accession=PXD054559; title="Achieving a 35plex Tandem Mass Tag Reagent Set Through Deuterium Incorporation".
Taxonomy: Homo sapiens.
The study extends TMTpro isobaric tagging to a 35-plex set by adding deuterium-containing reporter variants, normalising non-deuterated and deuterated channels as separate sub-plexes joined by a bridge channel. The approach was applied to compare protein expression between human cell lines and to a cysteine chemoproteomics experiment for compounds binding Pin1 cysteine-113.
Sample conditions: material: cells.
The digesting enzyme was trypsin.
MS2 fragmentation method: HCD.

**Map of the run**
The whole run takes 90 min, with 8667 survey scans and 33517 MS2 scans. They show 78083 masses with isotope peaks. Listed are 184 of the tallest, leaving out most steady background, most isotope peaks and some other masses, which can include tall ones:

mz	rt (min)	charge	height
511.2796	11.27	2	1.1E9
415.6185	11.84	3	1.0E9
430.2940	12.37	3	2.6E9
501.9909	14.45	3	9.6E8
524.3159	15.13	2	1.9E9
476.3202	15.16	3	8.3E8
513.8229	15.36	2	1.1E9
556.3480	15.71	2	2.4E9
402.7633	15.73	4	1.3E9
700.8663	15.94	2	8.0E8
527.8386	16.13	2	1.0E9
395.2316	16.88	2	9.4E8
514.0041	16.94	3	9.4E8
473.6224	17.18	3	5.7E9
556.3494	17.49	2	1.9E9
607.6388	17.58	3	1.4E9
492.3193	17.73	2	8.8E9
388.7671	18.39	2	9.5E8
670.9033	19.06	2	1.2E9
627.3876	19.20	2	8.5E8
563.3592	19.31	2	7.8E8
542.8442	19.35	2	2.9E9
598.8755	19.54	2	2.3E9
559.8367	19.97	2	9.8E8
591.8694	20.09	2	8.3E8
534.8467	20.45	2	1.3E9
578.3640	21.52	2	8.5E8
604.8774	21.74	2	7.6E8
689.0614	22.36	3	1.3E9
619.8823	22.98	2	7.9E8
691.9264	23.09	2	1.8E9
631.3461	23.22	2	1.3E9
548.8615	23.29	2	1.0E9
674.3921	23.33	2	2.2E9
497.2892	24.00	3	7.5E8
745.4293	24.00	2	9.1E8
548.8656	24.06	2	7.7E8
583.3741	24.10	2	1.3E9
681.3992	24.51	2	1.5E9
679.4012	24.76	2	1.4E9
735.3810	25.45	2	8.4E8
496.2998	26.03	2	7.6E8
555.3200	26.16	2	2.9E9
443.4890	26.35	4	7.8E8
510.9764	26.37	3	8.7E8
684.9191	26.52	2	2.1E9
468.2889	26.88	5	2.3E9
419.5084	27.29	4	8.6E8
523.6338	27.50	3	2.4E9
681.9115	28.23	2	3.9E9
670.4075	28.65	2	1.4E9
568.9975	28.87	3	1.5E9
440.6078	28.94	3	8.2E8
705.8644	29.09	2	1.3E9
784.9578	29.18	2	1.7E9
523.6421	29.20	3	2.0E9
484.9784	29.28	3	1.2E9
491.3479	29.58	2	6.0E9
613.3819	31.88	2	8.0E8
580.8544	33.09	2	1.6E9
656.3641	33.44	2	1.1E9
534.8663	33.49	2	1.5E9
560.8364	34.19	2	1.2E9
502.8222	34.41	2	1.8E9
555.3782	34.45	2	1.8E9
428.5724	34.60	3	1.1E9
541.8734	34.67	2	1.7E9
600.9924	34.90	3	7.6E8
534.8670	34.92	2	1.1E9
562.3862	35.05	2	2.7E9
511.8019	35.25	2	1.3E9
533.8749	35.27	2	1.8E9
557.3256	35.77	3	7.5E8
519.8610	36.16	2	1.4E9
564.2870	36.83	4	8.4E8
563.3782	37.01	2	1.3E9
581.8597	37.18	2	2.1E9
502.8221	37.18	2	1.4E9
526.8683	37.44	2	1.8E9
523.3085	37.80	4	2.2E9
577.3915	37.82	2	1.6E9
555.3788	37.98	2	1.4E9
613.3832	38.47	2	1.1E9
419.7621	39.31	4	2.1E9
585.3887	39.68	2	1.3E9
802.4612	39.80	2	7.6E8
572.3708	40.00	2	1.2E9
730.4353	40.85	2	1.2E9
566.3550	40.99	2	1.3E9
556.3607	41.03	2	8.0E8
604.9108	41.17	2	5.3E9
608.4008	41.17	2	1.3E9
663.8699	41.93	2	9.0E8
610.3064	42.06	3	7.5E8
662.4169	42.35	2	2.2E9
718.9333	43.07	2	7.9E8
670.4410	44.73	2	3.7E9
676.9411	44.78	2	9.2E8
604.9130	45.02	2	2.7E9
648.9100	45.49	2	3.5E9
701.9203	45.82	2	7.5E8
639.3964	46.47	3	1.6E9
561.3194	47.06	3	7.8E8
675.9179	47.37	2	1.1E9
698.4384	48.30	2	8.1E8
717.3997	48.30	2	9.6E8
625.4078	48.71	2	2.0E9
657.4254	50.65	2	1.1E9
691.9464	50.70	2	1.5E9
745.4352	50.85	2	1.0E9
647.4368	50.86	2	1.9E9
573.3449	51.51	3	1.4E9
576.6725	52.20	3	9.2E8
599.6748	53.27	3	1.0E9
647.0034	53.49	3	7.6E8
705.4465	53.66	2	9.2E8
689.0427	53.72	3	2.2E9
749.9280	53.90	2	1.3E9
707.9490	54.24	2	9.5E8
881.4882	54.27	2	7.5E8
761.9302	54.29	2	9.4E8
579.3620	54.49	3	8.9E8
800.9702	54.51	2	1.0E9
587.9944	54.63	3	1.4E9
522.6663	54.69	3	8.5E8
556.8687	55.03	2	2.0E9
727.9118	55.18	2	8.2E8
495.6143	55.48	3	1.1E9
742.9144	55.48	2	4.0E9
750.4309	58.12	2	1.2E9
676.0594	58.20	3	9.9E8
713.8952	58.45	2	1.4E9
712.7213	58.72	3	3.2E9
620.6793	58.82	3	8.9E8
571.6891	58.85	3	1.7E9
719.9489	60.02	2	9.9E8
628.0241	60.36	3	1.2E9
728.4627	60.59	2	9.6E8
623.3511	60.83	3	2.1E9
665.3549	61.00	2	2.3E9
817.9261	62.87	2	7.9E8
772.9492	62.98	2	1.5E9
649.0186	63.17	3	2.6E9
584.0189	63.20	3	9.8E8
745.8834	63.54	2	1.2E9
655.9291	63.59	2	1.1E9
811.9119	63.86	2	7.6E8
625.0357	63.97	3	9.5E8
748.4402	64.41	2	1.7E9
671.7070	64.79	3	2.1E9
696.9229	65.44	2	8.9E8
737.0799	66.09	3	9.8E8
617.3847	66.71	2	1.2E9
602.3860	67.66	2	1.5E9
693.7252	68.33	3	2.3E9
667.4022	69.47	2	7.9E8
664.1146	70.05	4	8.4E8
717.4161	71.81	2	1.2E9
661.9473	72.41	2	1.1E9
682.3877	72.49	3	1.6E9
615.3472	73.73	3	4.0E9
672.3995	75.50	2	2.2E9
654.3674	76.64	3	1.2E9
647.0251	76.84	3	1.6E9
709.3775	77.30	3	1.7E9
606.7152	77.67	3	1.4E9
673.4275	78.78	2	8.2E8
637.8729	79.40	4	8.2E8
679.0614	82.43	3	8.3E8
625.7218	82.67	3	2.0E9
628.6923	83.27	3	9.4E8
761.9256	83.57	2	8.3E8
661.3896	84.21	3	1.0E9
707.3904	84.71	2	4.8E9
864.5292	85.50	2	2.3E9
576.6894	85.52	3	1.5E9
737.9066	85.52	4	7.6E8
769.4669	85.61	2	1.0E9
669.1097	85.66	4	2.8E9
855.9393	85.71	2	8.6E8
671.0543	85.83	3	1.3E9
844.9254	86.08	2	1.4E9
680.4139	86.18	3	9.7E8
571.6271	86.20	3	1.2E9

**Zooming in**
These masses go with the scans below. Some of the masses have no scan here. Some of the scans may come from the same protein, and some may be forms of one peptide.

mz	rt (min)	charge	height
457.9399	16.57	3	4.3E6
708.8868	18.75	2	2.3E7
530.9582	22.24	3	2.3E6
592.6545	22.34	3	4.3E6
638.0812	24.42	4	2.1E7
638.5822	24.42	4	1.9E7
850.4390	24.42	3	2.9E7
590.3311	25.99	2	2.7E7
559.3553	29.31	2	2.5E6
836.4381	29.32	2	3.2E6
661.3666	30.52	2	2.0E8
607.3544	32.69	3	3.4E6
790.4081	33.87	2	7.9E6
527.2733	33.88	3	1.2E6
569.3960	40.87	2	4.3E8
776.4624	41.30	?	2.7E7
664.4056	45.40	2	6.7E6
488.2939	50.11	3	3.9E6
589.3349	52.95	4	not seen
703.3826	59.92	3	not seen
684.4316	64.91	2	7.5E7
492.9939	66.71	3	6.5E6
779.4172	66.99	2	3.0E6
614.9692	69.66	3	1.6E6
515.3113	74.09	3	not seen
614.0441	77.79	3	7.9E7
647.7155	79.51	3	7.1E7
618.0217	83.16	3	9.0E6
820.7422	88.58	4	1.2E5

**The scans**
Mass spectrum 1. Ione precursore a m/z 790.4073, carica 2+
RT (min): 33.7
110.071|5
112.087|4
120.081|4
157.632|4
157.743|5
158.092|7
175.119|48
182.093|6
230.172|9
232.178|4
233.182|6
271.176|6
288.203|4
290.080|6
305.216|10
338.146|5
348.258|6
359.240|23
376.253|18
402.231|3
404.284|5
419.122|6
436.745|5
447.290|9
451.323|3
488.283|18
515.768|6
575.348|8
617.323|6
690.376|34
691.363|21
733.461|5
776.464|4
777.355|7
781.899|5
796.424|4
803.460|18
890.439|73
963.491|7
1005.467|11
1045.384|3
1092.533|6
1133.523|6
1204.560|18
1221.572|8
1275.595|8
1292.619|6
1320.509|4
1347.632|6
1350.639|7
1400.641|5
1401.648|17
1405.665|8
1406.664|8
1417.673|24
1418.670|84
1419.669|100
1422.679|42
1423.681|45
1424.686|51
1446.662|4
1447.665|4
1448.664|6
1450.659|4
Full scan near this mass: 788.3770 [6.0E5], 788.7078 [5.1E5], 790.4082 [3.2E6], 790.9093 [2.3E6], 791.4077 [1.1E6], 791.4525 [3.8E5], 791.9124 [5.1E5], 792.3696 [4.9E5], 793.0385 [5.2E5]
Labelled peaks: 175.119: y1, 288.203: y2, 359.240: y3, 488.283: y4, 617.323: y5, 777.355: y6, 890.439: y7, 1005.467: y8, 1133.523: y9, 1204.560: y10, 376.253: b1, 447.290: b2, 575.348: b3, 690.376: b4, 803.460: b5, 963.491: b6, 1092.533: b7, 1221.572: b8, 1292.619: b9, 158.092: y1-NH3, 271.176: y2-NH3, 1275.595: b9-NH3, 348.258: a1, 781.899: parent-NH3++, 419.122: internal C[Carbamidomethyl]EE, 112.087: R-NH3 immonium, 305.216: tag ion
Match: [TMTpro]-AAQDLC[Carbamidomethyl]EEALR
Chance of being right: 0.99

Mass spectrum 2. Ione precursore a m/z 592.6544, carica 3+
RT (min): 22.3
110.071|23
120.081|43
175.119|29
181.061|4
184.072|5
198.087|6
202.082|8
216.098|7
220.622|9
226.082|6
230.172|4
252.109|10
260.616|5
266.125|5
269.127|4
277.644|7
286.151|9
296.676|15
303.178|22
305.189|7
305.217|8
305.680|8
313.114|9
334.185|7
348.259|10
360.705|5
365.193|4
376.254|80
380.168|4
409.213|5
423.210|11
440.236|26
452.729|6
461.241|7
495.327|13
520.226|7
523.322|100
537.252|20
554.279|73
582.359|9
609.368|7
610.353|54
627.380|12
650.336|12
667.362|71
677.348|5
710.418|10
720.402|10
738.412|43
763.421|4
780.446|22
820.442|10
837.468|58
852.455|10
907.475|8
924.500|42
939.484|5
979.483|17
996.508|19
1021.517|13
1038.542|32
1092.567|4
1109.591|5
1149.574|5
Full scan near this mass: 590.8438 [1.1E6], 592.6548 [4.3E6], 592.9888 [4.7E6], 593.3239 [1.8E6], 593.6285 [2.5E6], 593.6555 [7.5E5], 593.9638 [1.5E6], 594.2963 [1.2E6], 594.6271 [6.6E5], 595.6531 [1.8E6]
Labelled peaks: 175.119: y1, 303.178: y2, 440.236: y3, 220.622: y3++, 554.279: y4, 277.644: y4++, 667.362: y5, 334.185: y5++, 780.446: y6, 837.468: y7, 924.500: y8, 1038.542: y9, 376.254: b1, 523.322: b2, 610.353: b3, 738.412: b4, 852.455: b5, 939.484: b6, 996.508: b7, 1109.591: b8, 286.151: y2-NH3, 423.210: y3-NH3, 537.252: y4-NH3, 269.127: y4-NH3++, 650.336: y5-NH3, 763.421: y6-NH3, 820.442: y7-NH3, 907.475: y8-NH3, 1021.517: y9-NH3, 1149.574: y10-NH3, 720.402: b4-H2O, 979.483: b7-NH3, 1092.567: b8-NH3, 348.259: a1, 495.327: a2, 582.359: a3, 710.418: a4, 184.072: internal NS-H2O, 198.087: internal SQ-H2O, 202.082: internal NS, 216.098: internal SQ, 252.109: internal NH, 266.125: internal HQ, 365.193: internal INH, 380.168: internal NHQ, 110.071: H immonium, 120.081: F immonium, 305.217: tag ion
Match: [TMTpro]-AFSQNSGLINHQR
Chance of being right: 0.99

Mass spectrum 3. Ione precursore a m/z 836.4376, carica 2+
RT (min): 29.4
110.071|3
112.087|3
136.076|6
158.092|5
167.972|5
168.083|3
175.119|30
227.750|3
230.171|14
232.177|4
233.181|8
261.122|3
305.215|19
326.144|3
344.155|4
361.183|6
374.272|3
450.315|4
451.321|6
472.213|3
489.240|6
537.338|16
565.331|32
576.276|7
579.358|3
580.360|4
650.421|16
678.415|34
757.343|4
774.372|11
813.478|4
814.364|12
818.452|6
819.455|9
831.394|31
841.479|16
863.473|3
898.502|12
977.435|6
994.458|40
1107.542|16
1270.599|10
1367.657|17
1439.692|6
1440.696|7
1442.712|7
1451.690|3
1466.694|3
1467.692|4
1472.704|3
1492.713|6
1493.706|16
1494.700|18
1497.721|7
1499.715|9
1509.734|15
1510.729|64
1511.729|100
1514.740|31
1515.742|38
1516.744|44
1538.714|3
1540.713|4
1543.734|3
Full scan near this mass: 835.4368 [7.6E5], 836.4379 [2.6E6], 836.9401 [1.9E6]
Labelled peaks: 175.119: y1, 361.183: y3, 489.240: y4, 576.276: y5, 774.372: y7, 831.394: y8, 994.458: y9, 1107.542: y10, 1270.599: y11, 565.331: b2, 678.415: b3, 841.479: b4, 898.502: b5, 158.092: y1-NH3, 344.155: y3-NH3, 472.213: y4-NH3, 757.343: y7-NH3, 814.364: y8-NH3, 977.435: y9-NH3, 374.272: a1, 537.338: a2, 650.421: a3, 813.478: a4, 112.087: R-NH3 immonium, 136.076: Y immonium, 305.215: tag ion
Match: [TMTpro]-PYIYGPTSQGER
Chance of being right: 0.99

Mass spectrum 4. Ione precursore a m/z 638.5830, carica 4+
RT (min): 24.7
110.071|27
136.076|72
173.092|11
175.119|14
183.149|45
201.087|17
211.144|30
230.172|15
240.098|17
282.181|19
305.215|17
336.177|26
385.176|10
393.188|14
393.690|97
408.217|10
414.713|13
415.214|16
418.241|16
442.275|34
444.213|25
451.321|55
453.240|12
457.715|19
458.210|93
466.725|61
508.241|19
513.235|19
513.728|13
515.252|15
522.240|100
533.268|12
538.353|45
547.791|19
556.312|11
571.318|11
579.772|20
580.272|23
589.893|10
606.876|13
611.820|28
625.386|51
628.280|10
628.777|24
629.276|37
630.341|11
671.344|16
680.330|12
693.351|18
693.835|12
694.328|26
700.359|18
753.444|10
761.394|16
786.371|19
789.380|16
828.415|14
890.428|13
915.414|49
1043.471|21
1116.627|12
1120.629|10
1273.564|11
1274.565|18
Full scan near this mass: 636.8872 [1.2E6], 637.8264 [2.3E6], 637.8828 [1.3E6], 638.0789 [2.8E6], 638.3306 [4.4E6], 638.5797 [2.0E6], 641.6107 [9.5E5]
Labelled peaks: 451.321: y1, 538.353: y2, 625.386: y3, 753.444: y4, 442.275: b1, 571.318: b2, 700.359: b3, 828.415: b4, 414.713: b4++, 515.252: b6++, 579.772: b7++, 1273.564: b8, 693.835: b9++, 628.280: b8-H2O++, 628.777: b8-NH3++, 890.428: b13-NH3++, 282.181: internal PIA, 110.071: H immonium, 305.215: tag ion, 415.214: b4++ isotope, 580.272: b7++ isotope, 629.276: b8-NH3++ isotope, 1274.565: b8 isotope
Match: [TMTpro]-HEEQSNEDIPIAEQSSK[TMTpro] via the M+2 peak
Chance of being right: 0.99

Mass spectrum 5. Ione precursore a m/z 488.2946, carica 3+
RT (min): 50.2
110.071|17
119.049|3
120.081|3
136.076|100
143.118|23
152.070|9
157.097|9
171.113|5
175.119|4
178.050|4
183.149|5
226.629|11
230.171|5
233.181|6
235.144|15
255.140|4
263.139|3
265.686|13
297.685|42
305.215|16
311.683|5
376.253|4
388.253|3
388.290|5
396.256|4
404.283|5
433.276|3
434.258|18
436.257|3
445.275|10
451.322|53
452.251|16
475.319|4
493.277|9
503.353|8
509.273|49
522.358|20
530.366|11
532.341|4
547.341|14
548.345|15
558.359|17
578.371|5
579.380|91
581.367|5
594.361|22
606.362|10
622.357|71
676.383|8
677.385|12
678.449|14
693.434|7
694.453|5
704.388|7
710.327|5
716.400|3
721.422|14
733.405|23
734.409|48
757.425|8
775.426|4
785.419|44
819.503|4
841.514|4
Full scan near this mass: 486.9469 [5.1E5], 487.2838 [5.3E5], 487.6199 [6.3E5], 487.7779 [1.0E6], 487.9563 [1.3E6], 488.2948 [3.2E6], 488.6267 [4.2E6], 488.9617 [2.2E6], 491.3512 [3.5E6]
Labelled peaks: 451.322: y1, 522.358: y2, 579.380: y3, 678.449: y4, 841.514: y5, 452.251: b1, 509.273: b2, 622.357: b3, 785.419: b4, 445.275: b2-CH4SO, 558.359: b3-CH4SO, 721.422: b4-CH4SO, 594.361: a3, 757.425: a4, 143.118: internal GI-CO, 157.097: internal VG, 171.113: internal GI, 235.144: internal YV-CO, 263.139: internal YV, 136.076: Y immonium, 305.215: tag ion
Match: [TMTpro]-M[Oxidation]GIYVGAK[TMTpro]
Chance of being right: 0.90

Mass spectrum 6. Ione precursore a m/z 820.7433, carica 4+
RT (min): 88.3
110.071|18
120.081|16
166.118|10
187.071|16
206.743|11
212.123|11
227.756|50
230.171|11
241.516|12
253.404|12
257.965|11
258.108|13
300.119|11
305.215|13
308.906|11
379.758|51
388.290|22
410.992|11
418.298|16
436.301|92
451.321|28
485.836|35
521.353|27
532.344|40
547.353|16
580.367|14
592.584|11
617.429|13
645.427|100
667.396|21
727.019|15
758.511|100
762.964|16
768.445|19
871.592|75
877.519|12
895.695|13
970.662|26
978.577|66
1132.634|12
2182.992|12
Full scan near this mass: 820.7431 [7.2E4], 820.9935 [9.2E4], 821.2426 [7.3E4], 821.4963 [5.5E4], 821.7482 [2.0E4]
Labelled peaks: 451.321: y1, 580.367: y2, 667.396: y3, 768.445: y4, 978.577: y6, 762.964: y8++, 877.519: y10++, 418.298: b1, 532.344: b2, 645.427: b3, 758.511: b4, 871.592: b5, 970.662: b6, 617.429: a3, 187.071: internal EG, 258.108: internal AEG, 547.353: internal NK[TMTpro], 305.215: tag ion
Match: [TMTpro]-LNIIIVAEGAIDTQNK[TMTpro]PITSEK[TMTpro]
Chance of being right: 0.99

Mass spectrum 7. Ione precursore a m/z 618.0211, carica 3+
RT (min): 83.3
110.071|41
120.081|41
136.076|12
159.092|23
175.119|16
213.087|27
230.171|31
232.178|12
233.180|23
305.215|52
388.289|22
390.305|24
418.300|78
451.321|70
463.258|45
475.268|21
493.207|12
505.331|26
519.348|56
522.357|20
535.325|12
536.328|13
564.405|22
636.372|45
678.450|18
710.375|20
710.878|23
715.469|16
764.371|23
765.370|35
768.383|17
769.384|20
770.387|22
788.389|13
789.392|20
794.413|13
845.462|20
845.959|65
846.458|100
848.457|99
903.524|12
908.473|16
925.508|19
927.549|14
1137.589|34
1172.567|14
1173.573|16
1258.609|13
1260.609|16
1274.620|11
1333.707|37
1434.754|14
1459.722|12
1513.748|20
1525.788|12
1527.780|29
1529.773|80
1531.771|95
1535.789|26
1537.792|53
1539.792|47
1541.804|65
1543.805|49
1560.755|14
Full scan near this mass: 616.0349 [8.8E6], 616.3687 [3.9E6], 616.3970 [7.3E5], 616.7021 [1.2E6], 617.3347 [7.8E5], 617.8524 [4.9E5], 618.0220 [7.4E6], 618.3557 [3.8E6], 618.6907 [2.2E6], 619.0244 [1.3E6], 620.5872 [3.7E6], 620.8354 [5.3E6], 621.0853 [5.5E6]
Labelled peaks: nothing assigned
Match: unidentified

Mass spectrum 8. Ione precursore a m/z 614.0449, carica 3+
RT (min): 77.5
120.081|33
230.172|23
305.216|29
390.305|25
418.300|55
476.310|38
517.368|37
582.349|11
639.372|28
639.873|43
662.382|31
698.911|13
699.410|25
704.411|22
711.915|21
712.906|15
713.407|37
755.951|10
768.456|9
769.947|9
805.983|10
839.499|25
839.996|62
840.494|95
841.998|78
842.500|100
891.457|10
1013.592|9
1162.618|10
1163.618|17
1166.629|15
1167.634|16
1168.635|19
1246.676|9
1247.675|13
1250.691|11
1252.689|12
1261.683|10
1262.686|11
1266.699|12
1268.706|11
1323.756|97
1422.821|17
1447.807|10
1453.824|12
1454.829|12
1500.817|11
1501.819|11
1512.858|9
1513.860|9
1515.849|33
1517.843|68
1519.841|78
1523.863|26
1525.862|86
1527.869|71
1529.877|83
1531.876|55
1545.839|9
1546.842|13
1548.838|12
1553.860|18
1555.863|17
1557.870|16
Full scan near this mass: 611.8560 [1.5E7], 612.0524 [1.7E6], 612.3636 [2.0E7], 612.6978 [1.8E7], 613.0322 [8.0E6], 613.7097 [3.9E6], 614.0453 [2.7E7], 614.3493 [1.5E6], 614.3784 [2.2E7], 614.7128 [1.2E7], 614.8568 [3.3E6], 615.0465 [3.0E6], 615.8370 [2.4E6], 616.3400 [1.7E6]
Labelled peaks: nothing assigned
Match: no peptide assigned

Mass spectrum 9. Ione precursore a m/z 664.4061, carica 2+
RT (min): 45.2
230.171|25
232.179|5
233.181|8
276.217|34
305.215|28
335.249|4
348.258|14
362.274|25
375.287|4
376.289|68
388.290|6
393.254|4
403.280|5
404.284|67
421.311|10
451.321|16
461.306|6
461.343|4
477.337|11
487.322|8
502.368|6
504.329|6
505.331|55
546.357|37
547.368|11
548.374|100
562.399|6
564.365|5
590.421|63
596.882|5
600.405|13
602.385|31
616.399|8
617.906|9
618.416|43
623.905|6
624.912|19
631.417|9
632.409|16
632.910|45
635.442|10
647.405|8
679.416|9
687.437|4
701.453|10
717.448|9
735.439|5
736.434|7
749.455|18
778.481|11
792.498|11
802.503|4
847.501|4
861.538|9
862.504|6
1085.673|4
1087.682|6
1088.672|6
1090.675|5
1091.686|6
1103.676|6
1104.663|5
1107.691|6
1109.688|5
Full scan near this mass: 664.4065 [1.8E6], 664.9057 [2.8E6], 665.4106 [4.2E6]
Labelled peaks: nothing assigned
Match: no reliable match

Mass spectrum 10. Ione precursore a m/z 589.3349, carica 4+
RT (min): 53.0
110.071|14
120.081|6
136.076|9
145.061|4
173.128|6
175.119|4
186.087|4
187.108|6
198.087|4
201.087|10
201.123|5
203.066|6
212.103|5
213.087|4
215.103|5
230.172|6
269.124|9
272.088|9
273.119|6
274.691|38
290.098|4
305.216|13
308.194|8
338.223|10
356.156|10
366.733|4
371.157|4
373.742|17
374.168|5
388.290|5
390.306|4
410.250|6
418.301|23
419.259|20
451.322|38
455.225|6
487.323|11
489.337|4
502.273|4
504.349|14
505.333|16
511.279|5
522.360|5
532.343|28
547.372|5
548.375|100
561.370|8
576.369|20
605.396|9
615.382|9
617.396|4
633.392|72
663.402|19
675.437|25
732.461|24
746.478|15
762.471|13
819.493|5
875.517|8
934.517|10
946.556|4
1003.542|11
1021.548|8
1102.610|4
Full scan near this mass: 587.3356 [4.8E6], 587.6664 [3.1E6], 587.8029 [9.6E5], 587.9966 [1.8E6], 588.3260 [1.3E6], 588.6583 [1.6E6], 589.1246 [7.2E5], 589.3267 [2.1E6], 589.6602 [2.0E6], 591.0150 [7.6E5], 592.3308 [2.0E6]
Labelled peaks: 451.322: y1, 548.375: y2, 274.691: y2++, 663.402: y3, 762.471: y4, 418.301: b1, 505.333: b2, 633.392: b3, 732.461: b4, 819.493: b5, 934.517: b6, 1021.548: b7, 487.323: b2-H2O, 615.382: b3-H2O, 1003.542: b7-H2O, 1102.610: b8-H2O, 390.306: a1, 605.396: a3, 145.061: internal SG, 173.128: internal TV-CO, 186.087: internal GQ, 187.108: internal VS, 201.123: internal TV, 203.066: internal SD, 213.087: internal DP, 215.103: internal VD, 272.088: internal SDS-H2O, 273.119: internal SGQ, 290.098: internal SDS, 374.168: internal SGQT, 305.216: tag ion
Match: [TMTpro]-LSQVSDSVSGQTVVDPK[TMTpro]
Chance of being right: 0.99

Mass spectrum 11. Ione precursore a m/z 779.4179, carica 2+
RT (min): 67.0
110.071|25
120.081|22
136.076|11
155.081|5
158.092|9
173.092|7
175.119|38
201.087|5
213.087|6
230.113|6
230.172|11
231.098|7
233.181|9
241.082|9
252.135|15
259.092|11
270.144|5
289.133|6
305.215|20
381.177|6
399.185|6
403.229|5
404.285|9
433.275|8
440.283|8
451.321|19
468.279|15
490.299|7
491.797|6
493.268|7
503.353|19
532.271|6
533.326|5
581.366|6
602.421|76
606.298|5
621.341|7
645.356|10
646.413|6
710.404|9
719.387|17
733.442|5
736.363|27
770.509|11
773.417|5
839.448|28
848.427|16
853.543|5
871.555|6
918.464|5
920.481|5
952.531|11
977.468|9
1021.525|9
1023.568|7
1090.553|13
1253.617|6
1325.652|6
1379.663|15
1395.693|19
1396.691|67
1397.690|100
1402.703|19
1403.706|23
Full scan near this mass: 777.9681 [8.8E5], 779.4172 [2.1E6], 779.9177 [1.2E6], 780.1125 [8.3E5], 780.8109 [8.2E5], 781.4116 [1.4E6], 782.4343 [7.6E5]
Labelled peaks: 175.119: y1, 606.298: y5, 719.387: y6, 848.427: y7, 977.468: y8, 1090.553: y9, 468.279: b1, 581.366: b2, 710.404: b3, 839.448: b4, 952.531: b5, 1023.568: b6, 158.092: y1-NH3, 289.133: y2-NH3, 440.283: a1, 136.076: Y immonium, 305.215: tag ion
Match: [TMTpro]-YLEEIATQMR
Chance of being right: 0.99

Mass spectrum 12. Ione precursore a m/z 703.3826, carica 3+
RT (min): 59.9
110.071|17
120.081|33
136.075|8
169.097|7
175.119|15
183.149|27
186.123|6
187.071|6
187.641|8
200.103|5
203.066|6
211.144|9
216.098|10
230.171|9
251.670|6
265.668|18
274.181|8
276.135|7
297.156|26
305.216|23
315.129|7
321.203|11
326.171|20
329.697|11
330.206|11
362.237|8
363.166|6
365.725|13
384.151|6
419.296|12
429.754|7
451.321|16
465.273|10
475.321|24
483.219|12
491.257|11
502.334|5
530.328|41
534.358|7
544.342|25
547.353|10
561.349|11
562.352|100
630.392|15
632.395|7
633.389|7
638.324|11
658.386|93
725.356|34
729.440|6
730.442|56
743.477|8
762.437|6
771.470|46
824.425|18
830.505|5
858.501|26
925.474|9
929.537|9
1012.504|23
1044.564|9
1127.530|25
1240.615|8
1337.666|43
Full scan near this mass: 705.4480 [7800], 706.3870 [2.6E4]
Labelled peaks: 175.119: y1, 491.257: y5, 638.324: y6, 725.356: y7, 824.425: y8, 925.474: y9, 1012.504: y10, 1127.530: y11, 1240.615: y12, 1337.666: y13, 530.328: b2, 658.386: b3, 771.470: b4, 502.334: a2, 630.392: a3, 743.477: a4, 216.098: internal GAS, 276.135: internal FGA, 326.171: internal PID, 363.166: internal SFGA, 120.081: F immonium, 305.216: tag ion
Match: [TMTpro]-PQQIPIDSTVSFGASTR
Chance of being right: 0.99

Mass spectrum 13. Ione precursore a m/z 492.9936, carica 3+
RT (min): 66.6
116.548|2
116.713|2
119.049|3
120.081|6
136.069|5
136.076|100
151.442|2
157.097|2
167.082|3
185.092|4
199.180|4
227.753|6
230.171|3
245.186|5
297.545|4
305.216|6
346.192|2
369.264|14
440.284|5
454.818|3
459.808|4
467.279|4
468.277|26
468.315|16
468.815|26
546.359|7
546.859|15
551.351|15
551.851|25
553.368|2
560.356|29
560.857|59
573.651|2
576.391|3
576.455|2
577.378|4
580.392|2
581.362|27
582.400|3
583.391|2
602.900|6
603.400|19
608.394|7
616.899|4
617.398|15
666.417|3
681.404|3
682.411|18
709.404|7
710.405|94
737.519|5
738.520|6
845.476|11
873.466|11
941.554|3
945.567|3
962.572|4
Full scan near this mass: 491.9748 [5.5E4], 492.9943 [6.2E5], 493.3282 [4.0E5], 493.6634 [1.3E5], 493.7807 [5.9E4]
Labelled peaks: 245.186: y2, 737.519: b1, 369.264: b1++, 468.315: b3++, 560.356: b5++, 616.899: b6++, 551.351: b5-H2O++, 305.216: tag ion
Match: [TMTpro]-K[TMTpro]PTPSLLI
Chance of being right: 0.85
Next best: something else - 0.15

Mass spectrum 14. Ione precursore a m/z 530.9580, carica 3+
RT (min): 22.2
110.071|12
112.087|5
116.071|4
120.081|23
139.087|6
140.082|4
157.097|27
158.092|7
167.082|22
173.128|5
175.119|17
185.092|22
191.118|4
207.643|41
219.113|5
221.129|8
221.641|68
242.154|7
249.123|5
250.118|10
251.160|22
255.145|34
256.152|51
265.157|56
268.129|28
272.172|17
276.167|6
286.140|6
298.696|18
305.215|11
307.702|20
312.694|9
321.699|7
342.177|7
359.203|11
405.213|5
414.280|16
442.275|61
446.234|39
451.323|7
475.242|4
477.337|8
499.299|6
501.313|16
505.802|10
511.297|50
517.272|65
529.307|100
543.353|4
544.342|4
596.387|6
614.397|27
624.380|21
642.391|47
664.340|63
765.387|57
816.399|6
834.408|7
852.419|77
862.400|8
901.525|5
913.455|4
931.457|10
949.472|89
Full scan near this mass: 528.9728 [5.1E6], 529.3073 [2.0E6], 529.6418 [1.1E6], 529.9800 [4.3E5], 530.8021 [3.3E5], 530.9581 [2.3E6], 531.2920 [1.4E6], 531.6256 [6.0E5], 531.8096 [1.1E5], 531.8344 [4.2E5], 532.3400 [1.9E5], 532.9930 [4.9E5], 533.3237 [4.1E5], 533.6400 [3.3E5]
Labelled peaks: 175.119: y1, 272.172: y2, 359.203: y3, 446.234: y4, 517.272: y5, 664.340: y6, 765.387: y7, 852.419: y8, 949.472: y9, 475.242: y9++, 442.275: b1, 221.641: b1++, 529.307: b2, 265.157: b2++, 642.391: b3, 321.699: b3++, 158.092: y1-NH3, 255.145: y2-NH3, 342.177: y3-NH3, 834.408: y8-H2O, 931.457: y9-H2O, 511.297: b2-H2O, 256.152: b2-H2O++, 624.380: b3-H2O, 312.694: b3-H2O++, 414.280: a1, 501.313: a2, 614.397: a3, 157.097: internal PS-CO, 167.082: internal PS-H2O, 185.092: internal PS, 191.118: internal FA-CO, 219.113: internal FA, 221.129: internal TF-CO, 249.123: internal TF, 268.129: internal PST-H2O, 286.140: internal PST, 110.071: H immonium, 112.087: R-NH3 immonium, 120.081: F immonium, 305.215: tag ion
Match: [TMTpro]-HSLPSTFASSPR
Chance of being right: 0.99

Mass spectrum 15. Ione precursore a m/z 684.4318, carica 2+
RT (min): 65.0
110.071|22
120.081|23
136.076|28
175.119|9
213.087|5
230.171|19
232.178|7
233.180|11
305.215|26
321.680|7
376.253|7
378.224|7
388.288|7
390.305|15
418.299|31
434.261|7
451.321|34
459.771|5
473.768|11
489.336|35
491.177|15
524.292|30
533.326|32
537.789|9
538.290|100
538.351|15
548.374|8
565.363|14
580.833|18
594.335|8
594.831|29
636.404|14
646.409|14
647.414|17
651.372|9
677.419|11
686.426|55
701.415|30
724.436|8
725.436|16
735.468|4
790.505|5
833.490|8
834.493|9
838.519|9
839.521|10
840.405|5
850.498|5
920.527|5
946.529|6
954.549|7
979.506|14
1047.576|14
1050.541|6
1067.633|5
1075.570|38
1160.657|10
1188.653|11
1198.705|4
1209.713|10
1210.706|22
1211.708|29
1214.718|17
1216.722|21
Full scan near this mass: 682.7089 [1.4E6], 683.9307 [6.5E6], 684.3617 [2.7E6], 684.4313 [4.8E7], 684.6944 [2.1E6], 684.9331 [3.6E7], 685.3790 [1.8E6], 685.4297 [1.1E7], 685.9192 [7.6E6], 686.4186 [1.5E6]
Labelled peaks: nothing assigned
Match: not identified

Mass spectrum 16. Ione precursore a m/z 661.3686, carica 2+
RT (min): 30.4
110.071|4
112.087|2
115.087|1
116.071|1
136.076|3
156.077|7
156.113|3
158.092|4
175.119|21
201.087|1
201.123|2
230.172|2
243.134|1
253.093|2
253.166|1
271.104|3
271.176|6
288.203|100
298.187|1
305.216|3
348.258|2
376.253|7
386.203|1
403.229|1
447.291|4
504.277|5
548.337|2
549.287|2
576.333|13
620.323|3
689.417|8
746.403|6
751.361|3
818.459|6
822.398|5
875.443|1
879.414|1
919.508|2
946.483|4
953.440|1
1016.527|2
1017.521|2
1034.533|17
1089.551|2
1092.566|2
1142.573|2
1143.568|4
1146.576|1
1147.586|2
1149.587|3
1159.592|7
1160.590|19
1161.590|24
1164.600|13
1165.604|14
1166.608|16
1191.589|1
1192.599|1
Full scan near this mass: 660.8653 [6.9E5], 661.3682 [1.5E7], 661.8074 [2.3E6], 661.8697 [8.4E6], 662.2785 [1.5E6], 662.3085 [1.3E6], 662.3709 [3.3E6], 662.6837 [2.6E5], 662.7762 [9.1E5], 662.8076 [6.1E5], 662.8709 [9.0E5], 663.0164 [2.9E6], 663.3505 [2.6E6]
Labelled peaks: 175.119: y1, 288.203: y2, 403.229: y3, 504.277: y4, 746.403: y6, 875.443: y7, 946.483: y8, 376.253: b1, 447.291: b2, 576.333: b3, 689.417: b4, 818.459: b5, 919.508: b6, 1034.533: b7, 158.092: y1-NH3, 271.176: y2-NH3, 386.203: y3-NH3, 1016.527: b7-H2O, 348.258: a1, 548.337: a3, 201.087: internal AE, 243.134: internal EL, 112.087: R-NH3 immonium, 305.216: tag ion
Match: [TMTpro]-AAELETDIR
Chance of being right: 0.99

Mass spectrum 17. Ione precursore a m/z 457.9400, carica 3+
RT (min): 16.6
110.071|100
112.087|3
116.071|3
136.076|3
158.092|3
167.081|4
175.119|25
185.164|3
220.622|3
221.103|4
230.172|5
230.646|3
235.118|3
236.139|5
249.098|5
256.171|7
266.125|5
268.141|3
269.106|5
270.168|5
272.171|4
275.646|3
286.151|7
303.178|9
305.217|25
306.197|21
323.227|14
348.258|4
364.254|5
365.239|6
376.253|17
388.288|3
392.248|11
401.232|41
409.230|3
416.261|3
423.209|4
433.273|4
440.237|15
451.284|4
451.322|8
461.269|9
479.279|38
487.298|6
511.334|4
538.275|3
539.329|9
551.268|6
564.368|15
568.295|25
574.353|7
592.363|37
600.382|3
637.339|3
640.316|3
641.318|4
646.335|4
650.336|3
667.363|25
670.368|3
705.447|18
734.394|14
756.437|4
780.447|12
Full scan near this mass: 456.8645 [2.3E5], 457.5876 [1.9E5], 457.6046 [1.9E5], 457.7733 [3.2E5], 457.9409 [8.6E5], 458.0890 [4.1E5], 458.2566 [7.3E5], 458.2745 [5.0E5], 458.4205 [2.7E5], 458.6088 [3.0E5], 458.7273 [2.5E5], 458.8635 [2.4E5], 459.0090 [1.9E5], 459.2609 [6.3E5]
Labelled peaks: 175.119: y1, 303.178: y2, 440.237: y3, 220.622: y3++, 568.295: y4, 667.363: y5, 780.447: y6, 392.248: b1, 479.279: b2, 592.363: b3, 705.447: b4, 158.092: y1-NH3, 286.151: y2-NH3, 423.209: y3-NH3, 551.268: y4-NH3, 650.336: y5-NH3, 461.269: b2-H2O, 574.353: b3-H2O, 364.254: a1, 451.284: a2, 564.368: a3, 266.125: internal QH, 110.071: H immonium, 112.087: R-NH3 immonium, 305.217: tag ion
Match: [TMTpro]-SSILVQHQR
Chance of being right: 0.99

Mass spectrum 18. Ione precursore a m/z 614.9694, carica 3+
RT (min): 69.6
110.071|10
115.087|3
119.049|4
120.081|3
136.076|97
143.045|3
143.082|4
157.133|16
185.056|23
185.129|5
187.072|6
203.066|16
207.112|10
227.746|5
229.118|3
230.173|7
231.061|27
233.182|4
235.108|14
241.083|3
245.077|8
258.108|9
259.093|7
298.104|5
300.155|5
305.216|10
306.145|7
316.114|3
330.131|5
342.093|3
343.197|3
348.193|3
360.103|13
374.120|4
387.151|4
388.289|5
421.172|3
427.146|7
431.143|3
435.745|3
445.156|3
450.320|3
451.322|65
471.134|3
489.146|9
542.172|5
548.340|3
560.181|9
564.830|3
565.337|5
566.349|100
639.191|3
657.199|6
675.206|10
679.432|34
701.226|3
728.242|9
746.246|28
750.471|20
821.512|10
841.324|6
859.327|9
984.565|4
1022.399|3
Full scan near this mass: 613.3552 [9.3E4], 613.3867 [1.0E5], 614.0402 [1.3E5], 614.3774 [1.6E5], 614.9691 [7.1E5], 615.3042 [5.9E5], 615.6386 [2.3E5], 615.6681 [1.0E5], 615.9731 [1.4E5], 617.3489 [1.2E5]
Labelled peaks: 451.322: y1, 566.349: y2, 679.432: y3, 750.471: y4, 821.512: y5, 984.565: y6, 231.061: b2, 360.103: b3, 489.146: b4, 560.181: b5, 675.206: b6, 746.246: b7, 859.327: b8, 1022.399: b9, 548.340: y2-H2O, 342.093: b3-H2O, 471.134: b4-H2O, 542.172: b5-H2O, 657.199: b6-H2O, 728.242: b7-H2O, 841.324: b8-H2O, 203.066: a2, 115.087: internal AA-CO, 143.082: internal AA, 157.133: internal AI-CO, 185.129: internal AI, 187.072: internal AD, 207.112: internal YA-CO, 229.118: internal LD, 235.108: internal YA, 241.083: internal EE-H2O, 245.077: internal DE, 258.108: internal ADA, 259.093: internal EE, 298.104: internal EAD-H2O, 300.155: internal DAI, 306.145: internal YAA, 316.114: internal EAD, 330.131: internal EEA, 348.193: internal AIY, 374.120: internal DEE, 387.151: internal EADA, 445.156: internal DEEA, 136.076: Y immonium, 305.216: tag ion
Match: DDEEADAIYAALDK[TMTpro]
Chance of being right: 0.99

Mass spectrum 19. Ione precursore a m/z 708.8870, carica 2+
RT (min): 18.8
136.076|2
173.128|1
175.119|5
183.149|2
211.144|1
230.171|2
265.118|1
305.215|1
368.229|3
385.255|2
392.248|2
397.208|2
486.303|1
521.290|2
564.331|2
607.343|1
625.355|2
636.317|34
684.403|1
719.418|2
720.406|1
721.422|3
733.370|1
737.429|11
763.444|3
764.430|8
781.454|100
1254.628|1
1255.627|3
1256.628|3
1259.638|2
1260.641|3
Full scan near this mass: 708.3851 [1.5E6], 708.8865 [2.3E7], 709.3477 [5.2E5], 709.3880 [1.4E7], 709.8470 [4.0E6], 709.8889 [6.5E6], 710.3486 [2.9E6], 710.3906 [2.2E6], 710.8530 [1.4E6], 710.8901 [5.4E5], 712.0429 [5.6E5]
Labelled peaks: 175.119: y1, 385.255: y3, 486.303: y4, 684.403: y6, 781.454: y7, 392.248: b1, 521.290: b2, 636.317: b3, 733.370: b4, 368.229: y3-NH3, 763.444: y7-H2O, 764.430: y7-NH3, 183.149: internal PI-CO, 211.144: internal PI, 397.208: internal PPTT, 607.343: internal PPTTPI, 305.215: tag ion
Match: [TMTpro]-SEDPPTTPIR
Chance of being right: 0.99

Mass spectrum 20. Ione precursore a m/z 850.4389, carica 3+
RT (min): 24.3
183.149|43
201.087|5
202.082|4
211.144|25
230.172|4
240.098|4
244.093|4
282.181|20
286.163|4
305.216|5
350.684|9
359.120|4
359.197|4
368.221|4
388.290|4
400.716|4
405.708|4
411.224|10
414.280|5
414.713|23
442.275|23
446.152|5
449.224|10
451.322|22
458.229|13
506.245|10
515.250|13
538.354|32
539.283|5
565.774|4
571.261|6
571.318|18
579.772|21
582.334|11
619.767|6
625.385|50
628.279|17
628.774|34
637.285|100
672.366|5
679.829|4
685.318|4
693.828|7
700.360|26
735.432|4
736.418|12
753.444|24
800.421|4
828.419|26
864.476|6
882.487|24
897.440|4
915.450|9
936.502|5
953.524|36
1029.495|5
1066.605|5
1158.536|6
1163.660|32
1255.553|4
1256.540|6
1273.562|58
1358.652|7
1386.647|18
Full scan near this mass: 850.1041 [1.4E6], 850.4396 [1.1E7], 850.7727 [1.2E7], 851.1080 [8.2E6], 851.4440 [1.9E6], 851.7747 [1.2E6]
Labelled peaks: 451.322: y1, 538.354: y2, 625.385: y3, 753.444: y4, 882.487: y5, 953.524: y6, 1066.605: y7, 1163.660: y8, 582.334: y8++, 442.275: b1, 571.318: b2, 286.163: b2++, 700.360: b3, 350.684: b3++, 828.419: b4, 414.713: b4++, 915.450: b5, 458.229: b5++, 1029.495: b6, 515.250: b6++, 1158.536: b7, 579.772: b7++, 1273.562: b8, 637.285: b8++, 1386.647: b9, 693.828: b9++, 735.432: y4-H2O, 736.418: y4-NH3, 368.221: y4-H2O++, 864.476: y5-H2O, 936.502: y6-NH3, 405.708: b4-H2O++, 897.440: b5-H2O, 449.224: b5-H2O++, 506.245: b6-H2O++, 571.261: b7-NH3++, 1255.553: b8-H2O, 1256.540: b8-NH3, 628.279: b8-H2O++, 628.774: b8-NH3++, 685.318: b9-NH3++, 414.280: a1, 672.366: a3, 800.421: a4, 1358.652: a9, 183.149: internal IP-CO, 201.087: internal AE, 202.082: internal SN, 211.144: internal IP, 244.093: internal NE, 282.181: internal PIA, 359.120: internal NED, 411.224: internal PIAE, 446.152: internal SNED, 539.283: internal PIAEQ, 305.216: tag ion
Match: [TMTpro]-HEEQSNEDIPIAEQSSK[TMTpro]
Chance of being right: 0.99

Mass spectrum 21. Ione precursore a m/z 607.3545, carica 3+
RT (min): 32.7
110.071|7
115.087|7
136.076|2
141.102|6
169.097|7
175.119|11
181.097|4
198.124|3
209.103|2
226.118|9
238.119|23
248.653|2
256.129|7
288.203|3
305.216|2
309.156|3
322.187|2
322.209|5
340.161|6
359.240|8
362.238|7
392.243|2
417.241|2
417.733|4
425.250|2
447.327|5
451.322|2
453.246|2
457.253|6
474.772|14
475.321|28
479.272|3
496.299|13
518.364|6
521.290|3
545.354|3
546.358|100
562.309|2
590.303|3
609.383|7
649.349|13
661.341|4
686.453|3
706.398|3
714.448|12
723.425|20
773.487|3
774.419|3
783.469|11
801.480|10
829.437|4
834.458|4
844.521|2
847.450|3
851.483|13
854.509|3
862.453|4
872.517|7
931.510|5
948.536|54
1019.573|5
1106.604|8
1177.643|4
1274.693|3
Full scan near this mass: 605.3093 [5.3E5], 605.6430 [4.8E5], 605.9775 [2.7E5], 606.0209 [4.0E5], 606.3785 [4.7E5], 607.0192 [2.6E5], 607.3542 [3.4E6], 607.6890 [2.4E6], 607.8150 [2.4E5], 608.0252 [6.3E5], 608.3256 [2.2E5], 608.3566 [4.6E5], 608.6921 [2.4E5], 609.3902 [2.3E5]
Labelled peaks: 175.119: y1, 288.203: y2, 359.240: y3, 496.299: y4, 248.653: y4++, 609.383: y5, 723.425: y6, 851.483: y7, 948.536: y8, 474.772: y8++, 1019.573: y9, 1106.604: y10, 1177.643: y11, 1274.693: y12, 362.238: b1, 475.321: b2, 546.358: b3, 714.448: b5, 801.480: b6, 872.517: b7, 479.272: y4-NH3, 706.398: y6-NH3, 834.458: y7-NH3, 417.733: y7-NH3++, 931.510: y8-NH3, 783.469: b6-H2O, 854.509: b7-H2O, 447.327: a2, 518.364: a3, 686.453: a5, 773.487: a6, 844.521: a7, 141.102: internal AP-CO, 169.097: internal AP, 198.124: internal PQ-CO, 209.103: internal HA, 226.118: internal PQ, 238.119: internal PAS-H2O, 256.129: internal PAS, 322.187: internal LHA, 340.161: internal PQN, 453.246: internal PQNL, 590.303: internal PQNLH, 661.341: internal PQNLHA, 110.071: H immonium, 305.216: tag ion
Match: [TMTpro]-GLAPASAPQNLHAIR
Chance of being right: 0.99

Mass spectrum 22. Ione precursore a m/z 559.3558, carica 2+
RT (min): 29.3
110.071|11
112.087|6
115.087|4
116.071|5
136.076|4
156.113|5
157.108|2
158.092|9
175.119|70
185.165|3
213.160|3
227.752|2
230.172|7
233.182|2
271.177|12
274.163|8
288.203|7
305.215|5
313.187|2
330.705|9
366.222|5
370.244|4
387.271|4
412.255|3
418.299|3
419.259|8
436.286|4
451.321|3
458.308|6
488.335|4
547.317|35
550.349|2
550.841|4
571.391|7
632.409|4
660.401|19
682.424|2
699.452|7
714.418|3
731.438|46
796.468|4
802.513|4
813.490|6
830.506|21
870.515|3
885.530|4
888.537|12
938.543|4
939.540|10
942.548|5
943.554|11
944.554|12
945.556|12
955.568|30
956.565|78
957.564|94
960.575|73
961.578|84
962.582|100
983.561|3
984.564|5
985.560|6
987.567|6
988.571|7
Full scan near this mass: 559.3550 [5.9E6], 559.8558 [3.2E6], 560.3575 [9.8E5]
Labelled peaks: 175.119: y1, 288.203: y2, 387.271: y3, 458.308: y4, 571.391: y5, 699.452: y6, 419.259: b1, 547.317: b2, 660.401: b3, 731.438: b4, 830.506: b5, 157.108: y1-H2O, 158.092: y1-NH3, 271.177: y2-NH3, 370.244: y3-NH3, 682.424: y6-NH3, 632.409: a3, 802.513: a5, 550.349: parent-H2O++, 550.841: parent-NH3++, 313.187: internal QLA, 412.255: internal QLAV, 112.087: R-NH3 immonium, 305.215: tag ion
Match: [TMTpro]-NQLAVLR
Chance of being right: 0.99

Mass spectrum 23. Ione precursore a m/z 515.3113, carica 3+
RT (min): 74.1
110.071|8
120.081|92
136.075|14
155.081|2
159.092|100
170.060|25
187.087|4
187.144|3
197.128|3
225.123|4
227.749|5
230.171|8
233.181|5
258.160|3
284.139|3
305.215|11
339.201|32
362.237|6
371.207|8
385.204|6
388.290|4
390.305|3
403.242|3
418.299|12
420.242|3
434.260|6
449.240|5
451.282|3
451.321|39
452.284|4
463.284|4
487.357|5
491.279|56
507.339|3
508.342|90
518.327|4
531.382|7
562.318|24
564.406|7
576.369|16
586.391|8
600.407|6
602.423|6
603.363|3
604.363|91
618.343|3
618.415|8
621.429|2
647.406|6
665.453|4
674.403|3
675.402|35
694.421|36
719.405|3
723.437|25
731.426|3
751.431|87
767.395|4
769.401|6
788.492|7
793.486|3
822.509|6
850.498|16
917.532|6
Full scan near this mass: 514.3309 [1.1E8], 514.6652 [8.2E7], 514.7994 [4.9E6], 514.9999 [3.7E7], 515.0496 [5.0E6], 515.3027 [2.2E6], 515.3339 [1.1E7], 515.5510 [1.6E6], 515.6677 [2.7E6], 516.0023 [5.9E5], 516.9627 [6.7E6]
Labelled peaks: 451.321: y1, 508.342: y2, 694.421: y3, 793.486: y4, 362.237: b1, 491.279: b2, 604.363: b3, 751.431: b4, 850.498: b5, 339.201: y3-NH3++, 463.284: a2, 576.369: a3, 723.437: a4, 822.509: a5, 120.081: F immonium, 159.092: W immonium, 305.215: tag ion
Match: [TMTpro]-GELFVWGK[TMTpro]
Chance of being right: 0.99

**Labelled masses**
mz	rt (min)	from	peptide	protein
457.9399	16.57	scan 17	[TMTpro]-SSILVQHQR	ZNF24
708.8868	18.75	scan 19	[TMTpro]-SEDPPTTPIR	TP53BP1
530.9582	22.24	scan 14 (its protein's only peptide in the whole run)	[TMTpro]-HSLPSTFASSPR	KDF1 (or a close relative) (rests on one peptide)
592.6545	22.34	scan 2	[TMTpro]-AFSQNSGLINHQR	ZNF24
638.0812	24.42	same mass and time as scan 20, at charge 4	[TMTpro]-HEEQSNEDIPIAEQSSK[TMTpro]	TP53BP1
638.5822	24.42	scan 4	[TMTpro]-HEEQSNEDIPIAEQSSK[TMTpro] via the M+2 peak	TP53BP1
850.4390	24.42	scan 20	[TMTpro]-HEEQSNEDIPIAEQSSK[TMTpro]	TP53BP1
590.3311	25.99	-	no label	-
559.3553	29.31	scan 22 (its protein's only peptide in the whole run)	[TMTpro]-NQLAVLR	CHMP3 (rests on one peptide)
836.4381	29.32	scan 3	[TMTpro]-PYIYGPTSQGER	ERCC3
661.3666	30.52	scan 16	[TMTpro]-AAELETDIR	PRPF6
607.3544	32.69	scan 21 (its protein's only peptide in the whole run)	[TMTpro]-GLAPASAPQNLHAIR	TYRO3 (rests on one peptide)
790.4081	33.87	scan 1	[TMTpro]-AAQDLC[Carbamidomethyl]EEALR	PRPF6
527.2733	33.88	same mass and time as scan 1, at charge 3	[TMTpro]-AAQDLC[Carbamidomethyl]EEALR	PRPF6
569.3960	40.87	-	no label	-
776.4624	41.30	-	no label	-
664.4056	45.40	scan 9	no label	-
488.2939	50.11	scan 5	[TMTpro]-M[Oxidation]GIYVGAK[TMTpro]	PFKP (or a close relative)
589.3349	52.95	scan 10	[TMTpro]-LSQVSDSVSGQTVVDPK[TMTpro]	PRPF6
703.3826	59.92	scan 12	[TMTpro]-PQQIPIDSTVSFGASTR	PPP1R8
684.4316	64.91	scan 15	no label	-
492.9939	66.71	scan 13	[TMTpro]-K[TMTpro]PTPSLLI	PPP1R8
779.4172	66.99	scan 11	[TMTpro]-YLEEIATQMR	PFKP
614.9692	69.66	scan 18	DDEEADAIYAALDK[TMTpro]	PRPF6
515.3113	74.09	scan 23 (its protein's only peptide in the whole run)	[TMTpro]-GELFVWGK[TMTpro]	RCC1L (rests on one peptide)
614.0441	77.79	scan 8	no label	-
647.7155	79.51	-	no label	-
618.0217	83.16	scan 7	no label	-
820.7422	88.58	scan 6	[TMTpro]-LNIIIVAEGAIDTQNK[TMTpro]PITSEK[TMTpro]	PFKP

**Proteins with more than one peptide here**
- Scans 1, 10, 16 and 18: 4 peptides of Pre-mRNA-processing factor 6 (PRPF6, O94906). These scans cover residues 97-110, 255-271, 379-387 and 693-703 of its 941 residues.
- Scans 2 and 17: 2 peptides of Zinc finger protein 24 (ZNF24, P17028). These scans cover residues 291-299 and 315-327 of its 368 residues.
- Scans 4, 19 and 20: 2 peptides of TP53-binding protein 1 (TP53BP1, Q12888). These scans cover residues 218-234 and 1050-1059 of its 1972 residues.
- Scans 5, 6 and 11: 3 peptides of ATP-dependent 6-phosphofructokinase, platelet type (PFKP, Q01813). These scans cover residues 49-56, 266-287 and 487-496 of its 784 residues. 1 of the peptides could also come from a close relative.
- Scans 12 and 13: 2 peptides of Nuclear inhibitor of protein phosphatase 1 (PPP1R8, Q12972). These scans cover residues 106-122 and 344-351 of its 351 residues.